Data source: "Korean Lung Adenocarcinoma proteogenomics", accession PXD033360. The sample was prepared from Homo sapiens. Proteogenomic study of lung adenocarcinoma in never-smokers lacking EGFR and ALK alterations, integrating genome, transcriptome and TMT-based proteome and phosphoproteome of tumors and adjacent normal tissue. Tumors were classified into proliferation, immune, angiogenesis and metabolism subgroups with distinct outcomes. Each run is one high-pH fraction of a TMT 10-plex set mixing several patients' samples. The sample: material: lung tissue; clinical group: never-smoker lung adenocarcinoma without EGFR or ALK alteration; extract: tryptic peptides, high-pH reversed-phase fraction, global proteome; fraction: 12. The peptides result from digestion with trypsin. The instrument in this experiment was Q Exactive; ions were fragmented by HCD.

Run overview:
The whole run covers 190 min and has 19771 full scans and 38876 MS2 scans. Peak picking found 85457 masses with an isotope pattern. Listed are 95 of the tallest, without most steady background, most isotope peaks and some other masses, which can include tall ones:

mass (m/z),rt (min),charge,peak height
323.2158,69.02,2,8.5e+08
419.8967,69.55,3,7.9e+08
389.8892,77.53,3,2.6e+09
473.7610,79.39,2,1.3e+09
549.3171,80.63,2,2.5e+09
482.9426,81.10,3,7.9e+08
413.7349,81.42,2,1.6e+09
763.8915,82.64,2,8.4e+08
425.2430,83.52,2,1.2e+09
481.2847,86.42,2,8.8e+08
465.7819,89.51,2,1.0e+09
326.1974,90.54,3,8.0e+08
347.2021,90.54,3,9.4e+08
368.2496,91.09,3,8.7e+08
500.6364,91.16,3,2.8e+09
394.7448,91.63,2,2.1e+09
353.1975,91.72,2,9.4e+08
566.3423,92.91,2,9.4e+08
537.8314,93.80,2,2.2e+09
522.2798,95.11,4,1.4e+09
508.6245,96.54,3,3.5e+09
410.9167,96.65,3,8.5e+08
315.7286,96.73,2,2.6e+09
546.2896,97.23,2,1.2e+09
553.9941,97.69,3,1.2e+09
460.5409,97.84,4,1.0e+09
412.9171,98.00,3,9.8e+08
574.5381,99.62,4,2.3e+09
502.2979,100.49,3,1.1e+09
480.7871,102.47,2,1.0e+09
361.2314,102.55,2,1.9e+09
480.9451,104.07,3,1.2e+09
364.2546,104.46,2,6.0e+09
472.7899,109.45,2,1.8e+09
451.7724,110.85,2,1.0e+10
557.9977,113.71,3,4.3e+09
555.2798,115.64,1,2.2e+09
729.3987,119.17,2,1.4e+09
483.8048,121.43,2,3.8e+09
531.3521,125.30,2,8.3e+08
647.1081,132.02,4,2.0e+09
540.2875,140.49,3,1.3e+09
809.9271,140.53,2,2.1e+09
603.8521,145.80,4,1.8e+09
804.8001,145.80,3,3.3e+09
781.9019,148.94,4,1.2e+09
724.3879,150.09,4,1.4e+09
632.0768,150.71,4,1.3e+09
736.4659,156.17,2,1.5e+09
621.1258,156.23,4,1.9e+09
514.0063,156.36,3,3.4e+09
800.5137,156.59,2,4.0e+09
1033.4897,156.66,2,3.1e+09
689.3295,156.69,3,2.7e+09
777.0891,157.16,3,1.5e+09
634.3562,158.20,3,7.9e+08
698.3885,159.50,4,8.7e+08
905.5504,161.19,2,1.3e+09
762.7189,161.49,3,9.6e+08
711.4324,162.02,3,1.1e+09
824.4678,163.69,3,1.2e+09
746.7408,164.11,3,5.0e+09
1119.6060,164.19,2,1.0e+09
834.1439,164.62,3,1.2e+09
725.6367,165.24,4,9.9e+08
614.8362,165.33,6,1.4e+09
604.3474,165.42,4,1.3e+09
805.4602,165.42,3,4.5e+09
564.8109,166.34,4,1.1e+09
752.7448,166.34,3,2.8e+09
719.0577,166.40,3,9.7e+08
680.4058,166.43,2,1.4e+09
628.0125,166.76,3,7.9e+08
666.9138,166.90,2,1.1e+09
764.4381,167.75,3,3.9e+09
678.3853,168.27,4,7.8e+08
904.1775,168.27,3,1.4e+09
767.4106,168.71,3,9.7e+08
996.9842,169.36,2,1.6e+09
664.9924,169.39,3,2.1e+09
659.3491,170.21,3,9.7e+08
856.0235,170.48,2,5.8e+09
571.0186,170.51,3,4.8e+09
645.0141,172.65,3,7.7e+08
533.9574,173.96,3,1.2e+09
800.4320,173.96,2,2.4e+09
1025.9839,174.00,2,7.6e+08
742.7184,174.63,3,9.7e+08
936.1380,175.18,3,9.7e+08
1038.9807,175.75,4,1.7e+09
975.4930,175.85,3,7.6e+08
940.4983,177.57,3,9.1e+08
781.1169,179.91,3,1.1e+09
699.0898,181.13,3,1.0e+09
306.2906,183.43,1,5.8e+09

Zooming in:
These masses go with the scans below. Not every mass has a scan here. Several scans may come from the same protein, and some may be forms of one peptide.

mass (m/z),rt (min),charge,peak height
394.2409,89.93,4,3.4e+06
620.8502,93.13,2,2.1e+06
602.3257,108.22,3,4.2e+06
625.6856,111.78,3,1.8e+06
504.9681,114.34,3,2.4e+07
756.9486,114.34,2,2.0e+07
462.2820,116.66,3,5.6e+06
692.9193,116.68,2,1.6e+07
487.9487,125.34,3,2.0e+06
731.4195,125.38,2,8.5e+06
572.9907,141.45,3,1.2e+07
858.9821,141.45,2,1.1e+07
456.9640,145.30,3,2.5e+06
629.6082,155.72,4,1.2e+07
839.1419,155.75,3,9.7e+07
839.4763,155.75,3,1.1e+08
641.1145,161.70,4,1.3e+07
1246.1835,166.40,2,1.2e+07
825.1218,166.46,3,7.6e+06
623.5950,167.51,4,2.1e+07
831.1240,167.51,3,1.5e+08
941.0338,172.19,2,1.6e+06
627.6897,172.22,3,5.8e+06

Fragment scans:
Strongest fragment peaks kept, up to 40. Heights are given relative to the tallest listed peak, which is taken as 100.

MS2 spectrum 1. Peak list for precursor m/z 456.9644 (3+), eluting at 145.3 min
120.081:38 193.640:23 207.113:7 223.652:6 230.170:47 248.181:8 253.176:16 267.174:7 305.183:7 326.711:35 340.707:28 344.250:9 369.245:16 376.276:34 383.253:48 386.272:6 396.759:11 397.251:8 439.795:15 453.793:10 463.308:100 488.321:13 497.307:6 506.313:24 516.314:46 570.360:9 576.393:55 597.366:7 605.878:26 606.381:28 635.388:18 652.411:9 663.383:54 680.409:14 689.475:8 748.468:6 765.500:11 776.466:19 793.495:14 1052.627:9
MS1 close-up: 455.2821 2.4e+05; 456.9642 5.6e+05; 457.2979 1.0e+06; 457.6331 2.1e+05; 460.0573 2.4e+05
Ions assigned:
y1: 376.28
y2: 463.31
y3: 576.39
y4: 689.48
b1: 386.27
b1²⁺: 193.64
b2²⁺: 267.17
b3: 680.41
b3²⁺: 340.71
b4: 793.50
b4²⁺: 397.25
b5²⁺: 453.79
b6²⁺: 497.31
b2-NH3: 516.31
b3-NH3: 663.38
b4-NH3: 776.47
a3: 652.41
a4: 765.50
imm(F): 120.08
intact tag: 230.17
Likeliest peptide: [TMT6plex]-RFFILSK[TMT6plex] - very strong

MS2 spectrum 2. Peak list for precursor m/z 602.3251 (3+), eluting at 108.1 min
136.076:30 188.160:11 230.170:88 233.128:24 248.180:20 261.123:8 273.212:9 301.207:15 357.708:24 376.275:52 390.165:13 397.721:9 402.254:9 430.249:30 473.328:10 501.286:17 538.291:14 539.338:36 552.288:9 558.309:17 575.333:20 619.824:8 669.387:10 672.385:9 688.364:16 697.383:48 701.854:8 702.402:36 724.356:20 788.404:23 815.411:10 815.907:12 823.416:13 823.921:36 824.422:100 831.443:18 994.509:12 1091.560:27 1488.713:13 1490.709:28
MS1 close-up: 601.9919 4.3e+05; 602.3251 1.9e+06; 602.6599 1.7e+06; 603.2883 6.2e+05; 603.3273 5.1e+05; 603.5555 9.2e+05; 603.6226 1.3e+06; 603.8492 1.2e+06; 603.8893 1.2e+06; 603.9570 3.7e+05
Ions assigned:
y1: 376.28
y2: 539.34
y3: 702.40
y4: 831.44
y5: 994.51
y6: 1091.56
y9²⁺: 688.36
b1: 301.21
b2: 430.25
b3: 501.29
b4: 558.31
b5²⁺: 357.71
b8²⁺: 552.29
b5-NH3: 697.38
b6-NH3²⁺: 397.72
a1: 273.21
a2: 402.25
internal PY-CO: 233.13
internal PY: 261.12
internal PYE: 390.17
imm(Y): 136.08
intact tag: 230.17
Likeliest peptide: [TMT6plex]-AEAGRPYEYYK[TMT6plex] - very strong

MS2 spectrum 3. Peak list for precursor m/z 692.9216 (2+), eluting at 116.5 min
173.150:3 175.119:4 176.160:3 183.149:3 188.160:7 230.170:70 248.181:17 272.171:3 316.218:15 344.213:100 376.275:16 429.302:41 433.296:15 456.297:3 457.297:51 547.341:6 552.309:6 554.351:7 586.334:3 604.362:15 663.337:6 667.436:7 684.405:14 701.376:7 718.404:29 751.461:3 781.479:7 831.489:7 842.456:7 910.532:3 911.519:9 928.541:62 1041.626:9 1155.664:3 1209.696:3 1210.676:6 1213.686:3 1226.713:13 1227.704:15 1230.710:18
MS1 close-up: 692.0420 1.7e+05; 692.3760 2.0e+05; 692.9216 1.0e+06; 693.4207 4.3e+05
Ions assigned:
y1: 376.28
y2: 433.30
y3: 547.34
y4: 604.36
y5: 718.40
y6: 831.49
y7: 928.54
y8: 1041.63
b1: 344.21
b2: 457.30
b3: 554.35
b4: 667.44
b5: 781.48
y5-NH3: 701.38
y7-NH3: 911.52
a1: 316.22
a2: 429.30
precursor-NH3²⁺: 684.41
intact tag: 230.17
Likeliest peptide: [TMT6plex]-NLPINGNGK[TMT6plex] - very strong

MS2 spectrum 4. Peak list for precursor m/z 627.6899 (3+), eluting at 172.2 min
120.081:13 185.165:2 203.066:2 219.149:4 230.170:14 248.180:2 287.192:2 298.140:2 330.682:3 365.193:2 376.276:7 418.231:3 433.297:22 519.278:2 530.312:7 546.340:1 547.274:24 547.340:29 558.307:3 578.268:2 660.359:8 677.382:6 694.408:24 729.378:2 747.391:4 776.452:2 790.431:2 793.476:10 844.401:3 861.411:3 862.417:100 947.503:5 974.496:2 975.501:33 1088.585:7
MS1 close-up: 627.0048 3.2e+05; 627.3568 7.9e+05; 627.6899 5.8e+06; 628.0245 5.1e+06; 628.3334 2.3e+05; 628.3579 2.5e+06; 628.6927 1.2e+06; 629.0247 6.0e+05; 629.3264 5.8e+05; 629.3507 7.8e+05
Ions assigned:
y1: 376.28
y2: 433.30
y3: 547.34
y4: 694.41
y5: 793.48
b1: 287.19
b2: 418.23
b3: 547.27
b4: 660.36
b5: 747.39
b6: 862.42
b7: 975.50
b8: 1088.59
y3-NH3: 530.31
y4-NH3: 677.38
y5-NH3: 776.45
b5-H2O: 729.38
b6-H2O: 844.40
a3: 519.28
a7: 947.50
internal SD: 203.07
imm(F): 120.08
intact tag: 230.17
Likeliest peptide: [TMT6plex]-GMELSDLIVFNGK[TMT6plex] - very strong

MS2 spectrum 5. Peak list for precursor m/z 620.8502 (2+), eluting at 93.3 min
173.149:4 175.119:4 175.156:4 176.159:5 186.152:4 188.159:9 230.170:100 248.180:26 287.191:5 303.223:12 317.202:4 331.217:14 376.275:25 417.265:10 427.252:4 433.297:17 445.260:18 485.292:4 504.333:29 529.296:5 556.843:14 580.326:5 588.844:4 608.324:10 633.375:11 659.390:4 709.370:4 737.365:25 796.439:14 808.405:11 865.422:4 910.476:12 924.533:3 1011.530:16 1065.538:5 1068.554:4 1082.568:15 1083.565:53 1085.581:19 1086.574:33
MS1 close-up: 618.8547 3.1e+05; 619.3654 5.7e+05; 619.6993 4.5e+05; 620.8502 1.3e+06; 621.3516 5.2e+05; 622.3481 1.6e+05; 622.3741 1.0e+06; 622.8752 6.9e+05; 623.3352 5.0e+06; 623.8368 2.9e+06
Ions assigned:
y1: 376.28
y2: 433.30
y3: 504.33
y4: 633.38
y5: 796.44
y6: 910.48
b1: 331.22
b2: 445.26
b3: 608.32
b4: 737.37
b5: 808.41
b6: 865.42
b2-H2O: 427.25
a1: 303.22
a2: 417.27
a3: 580.33
a4: 709.37
intact tag: 230.17
Likeliest peptide: [TMT6plex]-TNYEAGK[TMT6plex] - very strong

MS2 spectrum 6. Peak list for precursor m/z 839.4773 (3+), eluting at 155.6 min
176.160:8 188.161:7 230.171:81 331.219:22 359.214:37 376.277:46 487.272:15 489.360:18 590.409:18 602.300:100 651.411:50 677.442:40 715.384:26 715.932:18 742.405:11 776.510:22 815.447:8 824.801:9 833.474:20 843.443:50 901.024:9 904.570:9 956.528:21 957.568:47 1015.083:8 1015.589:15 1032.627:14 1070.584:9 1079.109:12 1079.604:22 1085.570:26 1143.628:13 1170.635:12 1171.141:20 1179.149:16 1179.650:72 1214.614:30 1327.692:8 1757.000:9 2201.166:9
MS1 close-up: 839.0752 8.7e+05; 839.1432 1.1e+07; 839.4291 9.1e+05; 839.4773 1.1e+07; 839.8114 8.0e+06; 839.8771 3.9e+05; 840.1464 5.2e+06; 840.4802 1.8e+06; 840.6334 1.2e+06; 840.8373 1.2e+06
Ions assigned:
y1: 376.28
y2: 489.36
y3: 590.41
y4: 677.44
y5: 776.51
y6: 904.57
y7: 1032.63
y9²⁺: 651.41
y10²⁺: 715.93
y13²⁺: 901.02
y14²⁺: 957.57
y15²⁺: 1015.08
y16²⁺: 1079.11
b1: 359.21
b2: 487.27
b3: 602.30
b4: 715.38
b5: 843.44
b6: 956.53
b7: 1085.57
b8: 1214.61
b9: 1327.69
b10²⁺: 742.41
b16²⁺: 1070.58
a1: 331.22
a5: 815.45
precursor-NH3³⁺: 833.47
intact tag: 230.17
y15²⁺ isotope: 1015.59
y16²⁺ isotope: 1079.60
Likeliest peptide: [TMT6plex]-EQDLQLEELRQQVSTLK[TMT6plex] via the M+1 peak - very strong

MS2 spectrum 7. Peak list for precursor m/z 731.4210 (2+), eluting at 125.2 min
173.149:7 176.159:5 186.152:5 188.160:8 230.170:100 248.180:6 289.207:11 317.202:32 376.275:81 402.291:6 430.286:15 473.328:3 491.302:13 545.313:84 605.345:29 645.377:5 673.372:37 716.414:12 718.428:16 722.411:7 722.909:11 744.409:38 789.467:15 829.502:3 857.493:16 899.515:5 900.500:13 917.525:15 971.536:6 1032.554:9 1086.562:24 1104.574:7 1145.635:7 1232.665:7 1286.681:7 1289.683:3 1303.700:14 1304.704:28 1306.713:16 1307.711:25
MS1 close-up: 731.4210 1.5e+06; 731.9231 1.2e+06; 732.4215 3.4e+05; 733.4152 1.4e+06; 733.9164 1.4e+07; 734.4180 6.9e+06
Ions assigned:
y1: 376.28
y2: 491.30
y3: 605.35
y4: 718.43
y5: 789.47
y6: 917.53
y7: 1032.55
y8: 1145.64
b1: 317.20
b2: 430.29
b3: 545.31
b4: 673.37
b5: 744.41
b6: 857.49
b7: 971.54
b8: 1086.56
y6-H2O: 899.52
y6-NH3: 900.50
a1: 289.21
a2: 402.29
a4: 645.38
a5: 716.41
a6: 829.50
precursor-H2O²⁺: 722.41
precursor-NH3²⁺: 722.91
intact tag: 230.17
Likeliest peptide: [TMT6plex]-SLDQAINDK[TMT6plex] - very strong

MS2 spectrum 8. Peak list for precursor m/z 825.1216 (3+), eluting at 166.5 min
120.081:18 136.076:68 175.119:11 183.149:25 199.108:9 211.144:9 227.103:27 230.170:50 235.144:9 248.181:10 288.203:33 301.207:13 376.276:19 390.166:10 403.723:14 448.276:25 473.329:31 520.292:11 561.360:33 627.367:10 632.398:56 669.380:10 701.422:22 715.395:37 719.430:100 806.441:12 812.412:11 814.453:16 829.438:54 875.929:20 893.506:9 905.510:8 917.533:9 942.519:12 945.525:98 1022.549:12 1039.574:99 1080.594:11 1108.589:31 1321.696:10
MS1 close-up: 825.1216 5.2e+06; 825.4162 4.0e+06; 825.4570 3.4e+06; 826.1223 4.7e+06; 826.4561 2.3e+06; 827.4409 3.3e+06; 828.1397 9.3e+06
Ions assigned:
y5: 715.40
y6: 829.44
y7: 942.52
y8: 1039.57
y8²⁺: 520.29
b1: 301.21
b2: 448.28
b3: 561.36
b4: 632.40
b5: 719.43
b7: 945.53
b8: 1108.59
b10: 1321.70
y6-NH3: 812.41
y8-NH3: 1022.55
b5-H2O: 701.42
a7: 917.53
a8: 1080.59
internal LP-CO: 183.15
internal PE-CO: 199.11
internal LP: 211.14
internal PE: 227.10
internal PEY: 390.17
imm(F): 120.08
imm(Y): 136.08
intact tag: 230.17
Likeliest peptide: [TMT6plex]-AFLASPEYVNLPINGNGK[TMT6plex]Q[Ammonia-loss] - moderate; else [TMT6plex]-AFLASPEYVNLPINGN[Ammonia-loss]GK[TMT6plex]Q - very weak
Same sequence; the site is what is uncertain.

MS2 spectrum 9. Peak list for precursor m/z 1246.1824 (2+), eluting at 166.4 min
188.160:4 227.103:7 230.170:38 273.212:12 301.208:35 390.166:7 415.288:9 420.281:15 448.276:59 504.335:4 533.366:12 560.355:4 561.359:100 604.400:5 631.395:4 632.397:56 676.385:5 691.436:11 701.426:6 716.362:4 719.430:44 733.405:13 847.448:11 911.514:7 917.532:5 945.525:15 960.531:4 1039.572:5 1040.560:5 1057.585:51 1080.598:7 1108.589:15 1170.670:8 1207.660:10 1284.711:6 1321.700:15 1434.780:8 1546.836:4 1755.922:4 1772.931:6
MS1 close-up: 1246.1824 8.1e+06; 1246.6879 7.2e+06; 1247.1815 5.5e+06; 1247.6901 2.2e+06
Ions assigned:
y2: 504.34
y4: 676.39
y5: 733.41
y6: 847.45
y7: 960.53
y8: 1057.59
y9: 1170.67
y10: 1284.71
y12: 1546.84
y14: 1772.93
b1: 301.21
b2: 448.28
b3: 561.36
b4: 632.40
b5: 719.43
b7: 945.53
b8: 1108.59
b9: 1207.66
b10: 1321.70
b11: 1434.78
y8-NH3: 1040.56
y14-NH3: 1755.92
b5-H2O: 701.43
a1: 273.21
a2: 420.28
a3: 533.37
a4: 604.40
a5: 691.44
a7: 917.53
a8: 1080.60
internal PE: 227.10
internal PEY: 390.17
internal GK[TMT6plex]: 415.29
internal PEYVNL: 716.36
intact tag: 230.17
Likeliest peptide: [TMT6plex]-AFLASPEYVNLPINGN[Deamidated]GK[TMT6plex]Q - moderate

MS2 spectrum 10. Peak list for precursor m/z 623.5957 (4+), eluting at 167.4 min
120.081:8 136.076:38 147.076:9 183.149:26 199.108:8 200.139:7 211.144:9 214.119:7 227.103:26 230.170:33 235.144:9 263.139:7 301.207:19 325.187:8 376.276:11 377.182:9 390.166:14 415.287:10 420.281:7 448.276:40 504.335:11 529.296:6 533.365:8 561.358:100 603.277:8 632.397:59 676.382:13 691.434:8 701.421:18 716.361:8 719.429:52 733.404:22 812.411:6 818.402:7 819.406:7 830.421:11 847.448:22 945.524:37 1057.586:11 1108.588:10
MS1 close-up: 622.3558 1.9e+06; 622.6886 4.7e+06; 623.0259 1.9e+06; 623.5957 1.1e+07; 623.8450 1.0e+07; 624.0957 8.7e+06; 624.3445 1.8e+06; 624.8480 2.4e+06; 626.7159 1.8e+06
Ions assigned:
y1: 147.08
y2: 504.34
y4: 676.38
y5: 733.40
y6: 847.45
y8: 1057.59
y8²⁺: 529.30
b1: 301.21
b2: 448.28
b3: 561.36
b4: 632.40
b5: 719.43
b7: 945.52
b8: 1108.59
y6-NH3: 830.42
b5-H2O: 701.42
a2: 420.28
a3: 533.37
a5: 691.43
internal LP-CO: 183.15
internal PE-CO: 199.11
internal LP: 211.14
internal VN: 214.12
internal PE: 227.10
internal YV-CO: 235.14
internal YV: 263.14
internal NLP: 325.19
internal YVN: 377.18
internal PEY: 390.17
internal GK[TMT6plex]: 415.29
internal PEYVN: 603.28
internal PEYVNL: 716.36
imm(F): 120.08
imm(Y): 136.08
intact tag: 230.17
Likeliest peptide: [TMT6plex]-AFLASPEYVNLPINGN[Deamidated]GK[TMT6plex]Q - strong

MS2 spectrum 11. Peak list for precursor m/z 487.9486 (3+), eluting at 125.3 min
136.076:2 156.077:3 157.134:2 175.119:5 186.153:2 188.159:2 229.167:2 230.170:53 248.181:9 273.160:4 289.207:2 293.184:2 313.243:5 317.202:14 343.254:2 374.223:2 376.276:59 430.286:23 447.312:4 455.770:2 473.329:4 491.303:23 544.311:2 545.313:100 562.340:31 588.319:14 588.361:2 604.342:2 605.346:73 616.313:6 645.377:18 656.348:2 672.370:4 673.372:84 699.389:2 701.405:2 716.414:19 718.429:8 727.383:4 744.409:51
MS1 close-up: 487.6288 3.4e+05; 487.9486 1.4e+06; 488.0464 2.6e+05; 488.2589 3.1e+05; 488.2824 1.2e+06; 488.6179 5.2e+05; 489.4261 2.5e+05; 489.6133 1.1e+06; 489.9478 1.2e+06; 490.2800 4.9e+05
The same neutral mass as scan 7, in a different charge state and at about the same time. Recurring here: scan 7's b2, b3, b4, b5, y1, y2, y3 and y4.
Ions assigned:
y1: 376.28
y2: 491.30
y3: 605.35
y4: 718.43
b1: 317.20
b2: 430.29
b3: 545.31
b4: 673.37
b5: 744.41
y3-NH3: 588.32
y4-NH3: 701.41
b4-NH3: 656.35
b5-NH3: 727.38
a1: 289.21
a4: 645.38
a5: 716.41
intact tag: 230.17
Likeliest peptide: [TMT6plex]-SLDQAINDK[TMT6plex] - very strong

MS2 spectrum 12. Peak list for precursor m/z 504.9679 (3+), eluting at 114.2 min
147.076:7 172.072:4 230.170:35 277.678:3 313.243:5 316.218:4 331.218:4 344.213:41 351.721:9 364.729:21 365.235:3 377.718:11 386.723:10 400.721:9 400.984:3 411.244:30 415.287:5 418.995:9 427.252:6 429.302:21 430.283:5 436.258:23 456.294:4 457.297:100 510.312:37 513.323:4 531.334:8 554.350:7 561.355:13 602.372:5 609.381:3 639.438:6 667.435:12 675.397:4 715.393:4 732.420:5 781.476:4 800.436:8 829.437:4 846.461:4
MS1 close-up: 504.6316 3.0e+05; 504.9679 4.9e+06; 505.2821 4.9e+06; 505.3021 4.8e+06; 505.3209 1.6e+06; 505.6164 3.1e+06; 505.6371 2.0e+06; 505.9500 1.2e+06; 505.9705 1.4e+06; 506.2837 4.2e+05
Relative to scan 3, this peptide measures about 128.05 Da heavier. Recurring here: scan 3's b1, b2, b3, b4 and b5. Shifted by that mass: that scan's y2 to 561.36 (y3 here), y3 to 675.40 (y4 here), y4 to 732.42 (y5 here), y5 to 846.46 (y6 here).
Ions assigned:
y1: 147.08
y3: 561.36
y4: 675.40
y5: 732.42
y6: 846.46
b1: 344.21
b2: 457.30
b3: 554.35
b4: 667.44
b5: 781.48
y5-NH3: 715.39
y6-NH3: 829.44
a1: 316.22
a2: 429.30
a4: 639.44
internal NG: 172.07
internal GK[TMT6plex]: 415.29
intact tag: 230.17
Likeliest peptide: [TMT6plex]-NLPINGNGK[TMT6plex]Q - very strong

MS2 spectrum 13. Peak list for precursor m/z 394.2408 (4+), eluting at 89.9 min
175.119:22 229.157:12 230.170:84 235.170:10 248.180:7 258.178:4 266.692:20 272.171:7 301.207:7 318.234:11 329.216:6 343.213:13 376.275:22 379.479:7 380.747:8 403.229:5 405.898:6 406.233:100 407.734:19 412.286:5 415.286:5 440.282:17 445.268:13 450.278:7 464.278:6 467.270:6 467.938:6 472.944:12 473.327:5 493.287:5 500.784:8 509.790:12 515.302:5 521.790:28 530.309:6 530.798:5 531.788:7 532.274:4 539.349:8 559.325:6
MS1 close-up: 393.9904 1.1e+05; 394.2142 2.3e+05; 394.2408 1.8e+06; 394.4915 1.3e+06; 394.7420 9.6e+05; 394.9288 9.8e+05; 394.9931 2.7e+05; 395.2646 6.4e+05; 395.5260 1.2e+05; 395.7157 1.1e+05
Ions assigned:
y1: 376.28
y2²⁺: 266.69
y4²⁺: 380.75
y5²⁺: 445.27
y6²⁺: 509.79
y7²⁺: 559.33
b1: 301.21
b2²⁺: 229.16
b4²⁺: 343.21
b5²⁺: 407.73
b6²⁺: 464.28
b7²⁺: 521.79
y2-NH3²⁺: 258.18
y6-H2O²⁺: 500.78
b2-NH3: 440.28
b3-NH3: 539.35
intact tag: 230.17
Likeliest peptide: [TMT6plex]-ARVEELDRK[TMT6plex] - very strong

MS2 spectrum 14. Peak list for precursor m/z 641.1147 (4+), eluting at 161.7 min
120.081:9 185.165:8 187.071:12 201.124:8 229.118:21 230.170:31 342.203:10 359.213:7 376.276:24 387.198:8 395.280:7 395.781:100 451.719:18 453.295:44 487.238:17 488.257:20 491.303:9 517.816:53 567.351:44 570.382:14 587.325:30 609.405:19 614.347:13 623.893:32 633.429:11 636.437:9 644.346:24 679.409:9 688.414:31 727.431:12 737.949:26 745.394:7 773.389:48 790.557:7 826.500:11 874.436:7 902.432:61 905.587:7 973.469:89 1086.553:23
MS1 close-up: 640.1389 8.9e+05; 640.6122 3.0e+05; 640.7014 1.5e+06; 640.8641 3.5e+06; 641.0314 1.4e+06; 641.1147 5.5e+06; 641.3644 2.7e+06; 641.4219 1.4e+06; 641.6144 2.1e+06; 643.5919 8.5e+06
Ions assigned: nothing assigned
Likeliest peptide: unidentified

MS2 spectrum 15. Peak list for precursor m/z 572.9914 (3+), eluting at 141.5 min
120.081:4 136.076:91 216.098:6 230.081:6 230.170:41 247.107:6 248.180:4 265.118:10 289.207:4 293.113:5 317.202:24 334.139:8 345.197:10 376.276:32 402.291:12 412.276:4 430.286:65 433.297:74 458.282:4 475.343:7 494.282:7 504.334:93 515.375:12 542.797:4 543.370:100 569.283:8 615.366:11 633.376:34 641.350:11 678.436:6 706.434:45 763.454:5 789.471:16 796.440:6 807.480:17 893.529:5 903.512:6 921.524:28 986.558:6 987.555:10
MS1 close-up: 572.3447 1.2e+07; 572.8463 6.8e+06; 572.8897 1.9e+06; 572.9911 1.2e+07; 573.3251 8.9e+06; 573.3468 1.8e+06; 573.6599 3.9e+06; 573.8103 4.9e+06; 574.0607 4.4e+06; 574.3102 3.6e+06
Relative to scan 5, this peptide measures about 476.27 Da heavier. The peaks in common include scan 5's y1, y2, y3, y4 and y5. Moved by the same mass: scan 5's b1 to 807.48 (b5 here), b2 to 921.52 (b6 here).
Ions assigned:
y1: 376.28
y2: 433.30
y3: 504.33
y4: 633.38
y5: 796.44
b1: 317.20
b2: 430.29
b3: 543.37
b4: 706.43
b5: 807.48
b6: 921.52
y4-H2O: 615.37
b2-H2O: 412.28
b5-H2O: 789.47
b6-H2O: 903.51
a1: 289.21
a2: 402.29
a3: 515.38
a4: 678.44
a6: 893.53
internal TN: 216.10
internal YT-H2O: 247.11
internal YT: 265.12
internal YE: 293.11
imm(Y): 136.08
intact tag: 230.17
Likeliest peptide: [TMT6plex]-SLIYTNYEAGK[TMT6plex] - very strong

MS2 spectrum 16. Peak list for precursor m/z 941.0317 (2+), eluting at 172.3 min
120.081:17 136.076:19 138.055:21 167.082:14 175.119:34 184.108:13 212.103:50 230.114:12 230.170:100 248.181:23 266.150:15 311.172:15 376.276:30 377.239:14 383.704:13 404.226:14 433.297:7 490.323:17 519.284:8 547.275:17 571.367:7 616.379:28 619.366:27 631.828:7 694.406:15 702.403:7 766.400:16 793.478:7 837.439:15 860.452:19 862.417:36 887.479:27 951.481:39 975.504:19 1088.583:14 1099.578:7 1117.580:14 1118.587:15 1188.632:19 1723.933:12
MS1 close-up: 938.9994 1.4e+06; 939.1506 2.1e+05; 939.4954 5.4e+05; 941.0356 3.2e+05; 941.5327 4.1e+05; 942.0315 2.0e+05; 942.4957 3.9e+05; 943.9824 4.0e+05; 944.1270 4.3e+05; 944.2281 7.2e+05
The same neutral mass as scan 4, at another charge and at about the same time. The peaks in common include scan 4's b3, b6, b7, b8, y1, y2, y4 and y5.
Ions assigned:
y1: 376.28
y2: 433.30
y4: 694.41
y5: 793.48
b3: 547.28
b6: 862.42
b7: 975.50
b8: 1088.58
a3: 519.28
imm(F): 120.08
intact tag: 230.17
Likeliest peptide: [TMT6plex]-GMELSDLIVFNGK[TMT6plex] - very strong

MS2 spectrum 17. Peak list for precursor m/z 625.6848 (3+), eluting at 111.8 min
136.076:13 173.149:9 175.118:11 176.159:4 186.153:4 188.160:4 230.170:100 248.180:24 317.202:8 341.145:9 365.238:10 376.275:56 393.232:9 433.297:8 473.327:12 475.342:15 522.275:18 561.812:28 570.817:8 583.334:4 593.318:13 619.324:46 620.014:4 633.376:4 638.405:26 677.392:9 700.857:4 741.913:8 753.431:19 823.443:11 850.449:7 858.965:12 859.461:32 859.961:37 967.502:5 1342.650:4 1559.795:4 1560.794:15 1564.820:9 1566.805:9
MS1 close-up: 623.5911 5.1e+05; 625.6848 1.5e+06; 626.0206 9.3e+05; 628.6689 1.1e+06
Ions assigned:
y1: 376.28
y2: 475.34
y3: 638.41
y4: 753.43
y8²⁺: 677.39
y9²⁺: 741.91
b1: 393.23
b2: 522.28
b3: 593.32
b6²⁺: 561.81
b7²⁺: 619.32
b8²⁺: 700.86
y5-H2O: 850.45
a1: 365.24
precursor-NH3³⁺: 620.01
imm(Y): 136.08
intact tag: 230.17
Likeliest peptide: [TMT6plex]-YEAGK[TMT6plex]DDYVK[TMT6plex] - very strong

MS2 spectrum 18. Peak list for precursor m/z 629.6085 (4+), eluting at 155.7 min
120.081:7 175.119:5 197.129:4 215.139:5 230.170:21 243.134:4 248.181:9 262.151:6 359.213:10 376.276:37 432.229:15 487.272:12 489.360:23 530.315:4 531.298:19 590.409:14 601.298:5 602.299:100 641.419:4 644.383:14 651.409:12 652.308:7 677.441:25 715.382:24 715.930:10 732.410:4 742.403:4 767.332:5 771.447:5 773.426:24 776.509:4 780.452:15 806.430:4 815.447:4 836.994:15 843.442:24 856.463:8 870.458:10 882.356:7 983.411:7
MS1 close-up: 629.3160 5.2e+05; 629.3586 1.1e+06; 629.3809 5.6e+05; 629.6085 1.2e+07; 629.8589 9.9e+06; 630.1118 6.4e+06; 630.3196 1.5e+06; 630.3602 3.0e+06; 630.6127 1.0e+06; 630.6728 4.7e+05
Ions assigned:
y1: 376.28
y2: 489.36
y3: 590.41
y4: 677.44
y5: 776.51
y9²⁺: 651.41
y10²⁺: 715.93
y11²⁺: 780.45
y12²⁺: 836.99
b1: 359.21
b2: 487.27
b3: 602.30
b4: 715.38
b5: 843.44
b10²⁺: 742.40
b11²⁺: 806.43
b12²⁺: 870.46
y11-H2O²⁺: 771.45
a5: 815.45
internal TL-H2O: 197.13
internal TL: 215.14
internal LE: 243.13
intact tag: 230.17
Likeliest peptide: [TMT6plex]-EQDLQLEELRQQVSTLK[TMT6plex] - very strong

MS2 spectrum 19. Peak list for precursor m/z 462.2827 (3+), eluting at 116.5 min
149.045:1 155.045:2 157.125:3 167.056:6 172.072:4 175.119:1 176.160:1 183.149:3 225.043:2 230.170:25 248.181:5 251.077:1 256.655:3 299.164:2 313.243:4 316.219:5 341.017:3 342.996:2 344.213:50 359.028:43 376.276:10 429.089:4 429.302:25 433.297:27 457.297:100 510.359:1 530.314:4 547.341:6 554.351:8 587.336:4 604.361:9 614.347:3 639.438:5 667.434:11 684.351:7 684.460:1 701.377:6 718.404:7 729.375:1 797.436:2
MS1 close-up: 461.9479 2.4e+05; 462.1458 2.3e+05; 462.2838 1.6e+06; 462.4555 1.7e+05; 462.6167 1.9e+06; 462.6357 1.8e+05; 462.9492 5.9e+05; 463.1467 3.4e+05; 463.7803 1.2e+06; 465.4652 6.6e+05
The same neutral mass as scan 3, in a different charge state and at about the same time. Recurring here: scan 3's b2, b3, b4, y1, y2, y3, y4 and y5.
Ions assigned:
y1: 376.28
y2: 433.30
y3: 547.34
y4: 604.36
y5: 718.40
b1: 344.21
b2: 457.30
b3: 554.35
b4: 667.43
y3-NH3: 530.31
y4-NH3: 587.34
y5-NH3: 701.38
a1: 316.22
a2: 429.30
a4: 639.44
internal NG: 172.07
intact tag: 230.17
Likeliest peptide: [TMT6plex]-NLPINGNGK[TMT6plex] - very strong

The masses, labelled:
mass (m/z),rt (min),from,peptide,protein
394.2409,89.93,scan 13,[TMT6plex]-ARVEELDRK[TMT6plex],SMC3
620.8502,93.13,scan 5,[TMT6plex]-TNYEAGK[TMT6plex],GSTP1
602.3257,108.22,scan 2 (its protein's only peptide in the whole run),[TMT6plex]-AEAGRPYEYYK[TMT6plex],EFNB1 (rests on one peptide)
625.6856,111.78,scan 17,[TMT6plex]-YEAGK[TMT6plex]DDYVK[TMT6plex],GSTP1
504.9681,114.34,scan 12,[TMT6plex]-NLPINGNGK[TMT6plex]Q,GSTP1
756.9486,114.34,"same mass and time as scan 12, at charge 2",[TMT6plex]-NLPINGNGK[TMT6plex]Q,GSTP1
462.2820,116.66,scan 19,[TMT6plex]-NLPINGNGK[TMT6plex],GSTP1
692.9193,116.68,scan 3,[TMT6plex]-NLPINGNGK[TMT6plex],GSTP1
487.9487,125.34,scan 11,[TMT6plex]-SLDQAINDK[TMT6plex],SMC3
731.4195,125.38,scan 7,[TMT6plex]-SLDQAINDK[TMT6plex],SMC3
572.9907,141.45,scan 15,[TMT6plex]-SLIYTNYEAGK[TMT6plex],GSTP1
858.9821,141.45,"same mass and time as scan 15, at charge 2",[TMT6plex]-SLIYTNYEAGK[TMT6plex],GSTP1
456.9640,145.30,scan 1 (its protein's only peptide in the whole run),[TMT6plex]-RFFILSK[TMT6plex],PLEKHS1 (rests on one peptide)
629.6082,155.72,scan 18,[TMT6plex]-EQDLQLEELRQQVSTLK[TMT6plex],USO1
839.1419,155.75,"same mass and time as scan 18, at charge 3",[TMT6plex]-EQDLQLEELRQQVSTLK[TMT6plex],USO1
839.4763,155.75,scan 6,[TMT6plex]-EQDLQLEELRQQVSTLK[TMT6plex] via the M+1 peak,USO1
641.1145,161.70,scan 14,unassigned,-
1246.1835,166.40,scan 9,[TMT6plex]-AFLASPEYVNLPINGN[Deamidated]GK[TMT6plex]Q (uncertain),"GSTP1, if the peptide is right"
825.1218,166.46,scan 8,[TMT6plex]-AFLASPEYVNLPINGNGK[TMT6plex]Q[Ammonia-loss] (uncertain),"GSTP1, if the peptide is right"
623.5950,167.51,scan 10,[TMT6plex]-AFLASPEYVNLPINGN[Deamidated]GK[TMT6plex]Q,GSTP1
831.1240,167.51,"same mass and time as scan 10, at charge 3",[TMT6plex]-AFLASPEYVNLPINGN[Deamidated]GK[TMT6plex]Q,GSTP1
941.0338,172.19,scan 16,[TMT6plex]-GMELSDLIVFNGK[TMT6plex],CANT1
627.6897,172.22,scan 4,[TMT6plex]-GMELSDLIVFNGK[TMT6plex],CANT1

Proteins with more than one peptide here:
- Scans 3, 5, 10, 12, 15, 17 and 19: 6 peptides of Glutathione S-transferase P (GSTP1, P09211). These scans cover residues 106-121 and 192-210 of its 210 residues. Scans 8 and 9 may belong here too.
- Scans 7, 11 and 13: 2 peptides of Structural maintenance of chromosomes protein 3 (SMC3, Q9UQE7). These scans cover residues 401-409 and 446-454 of its 1217 residues.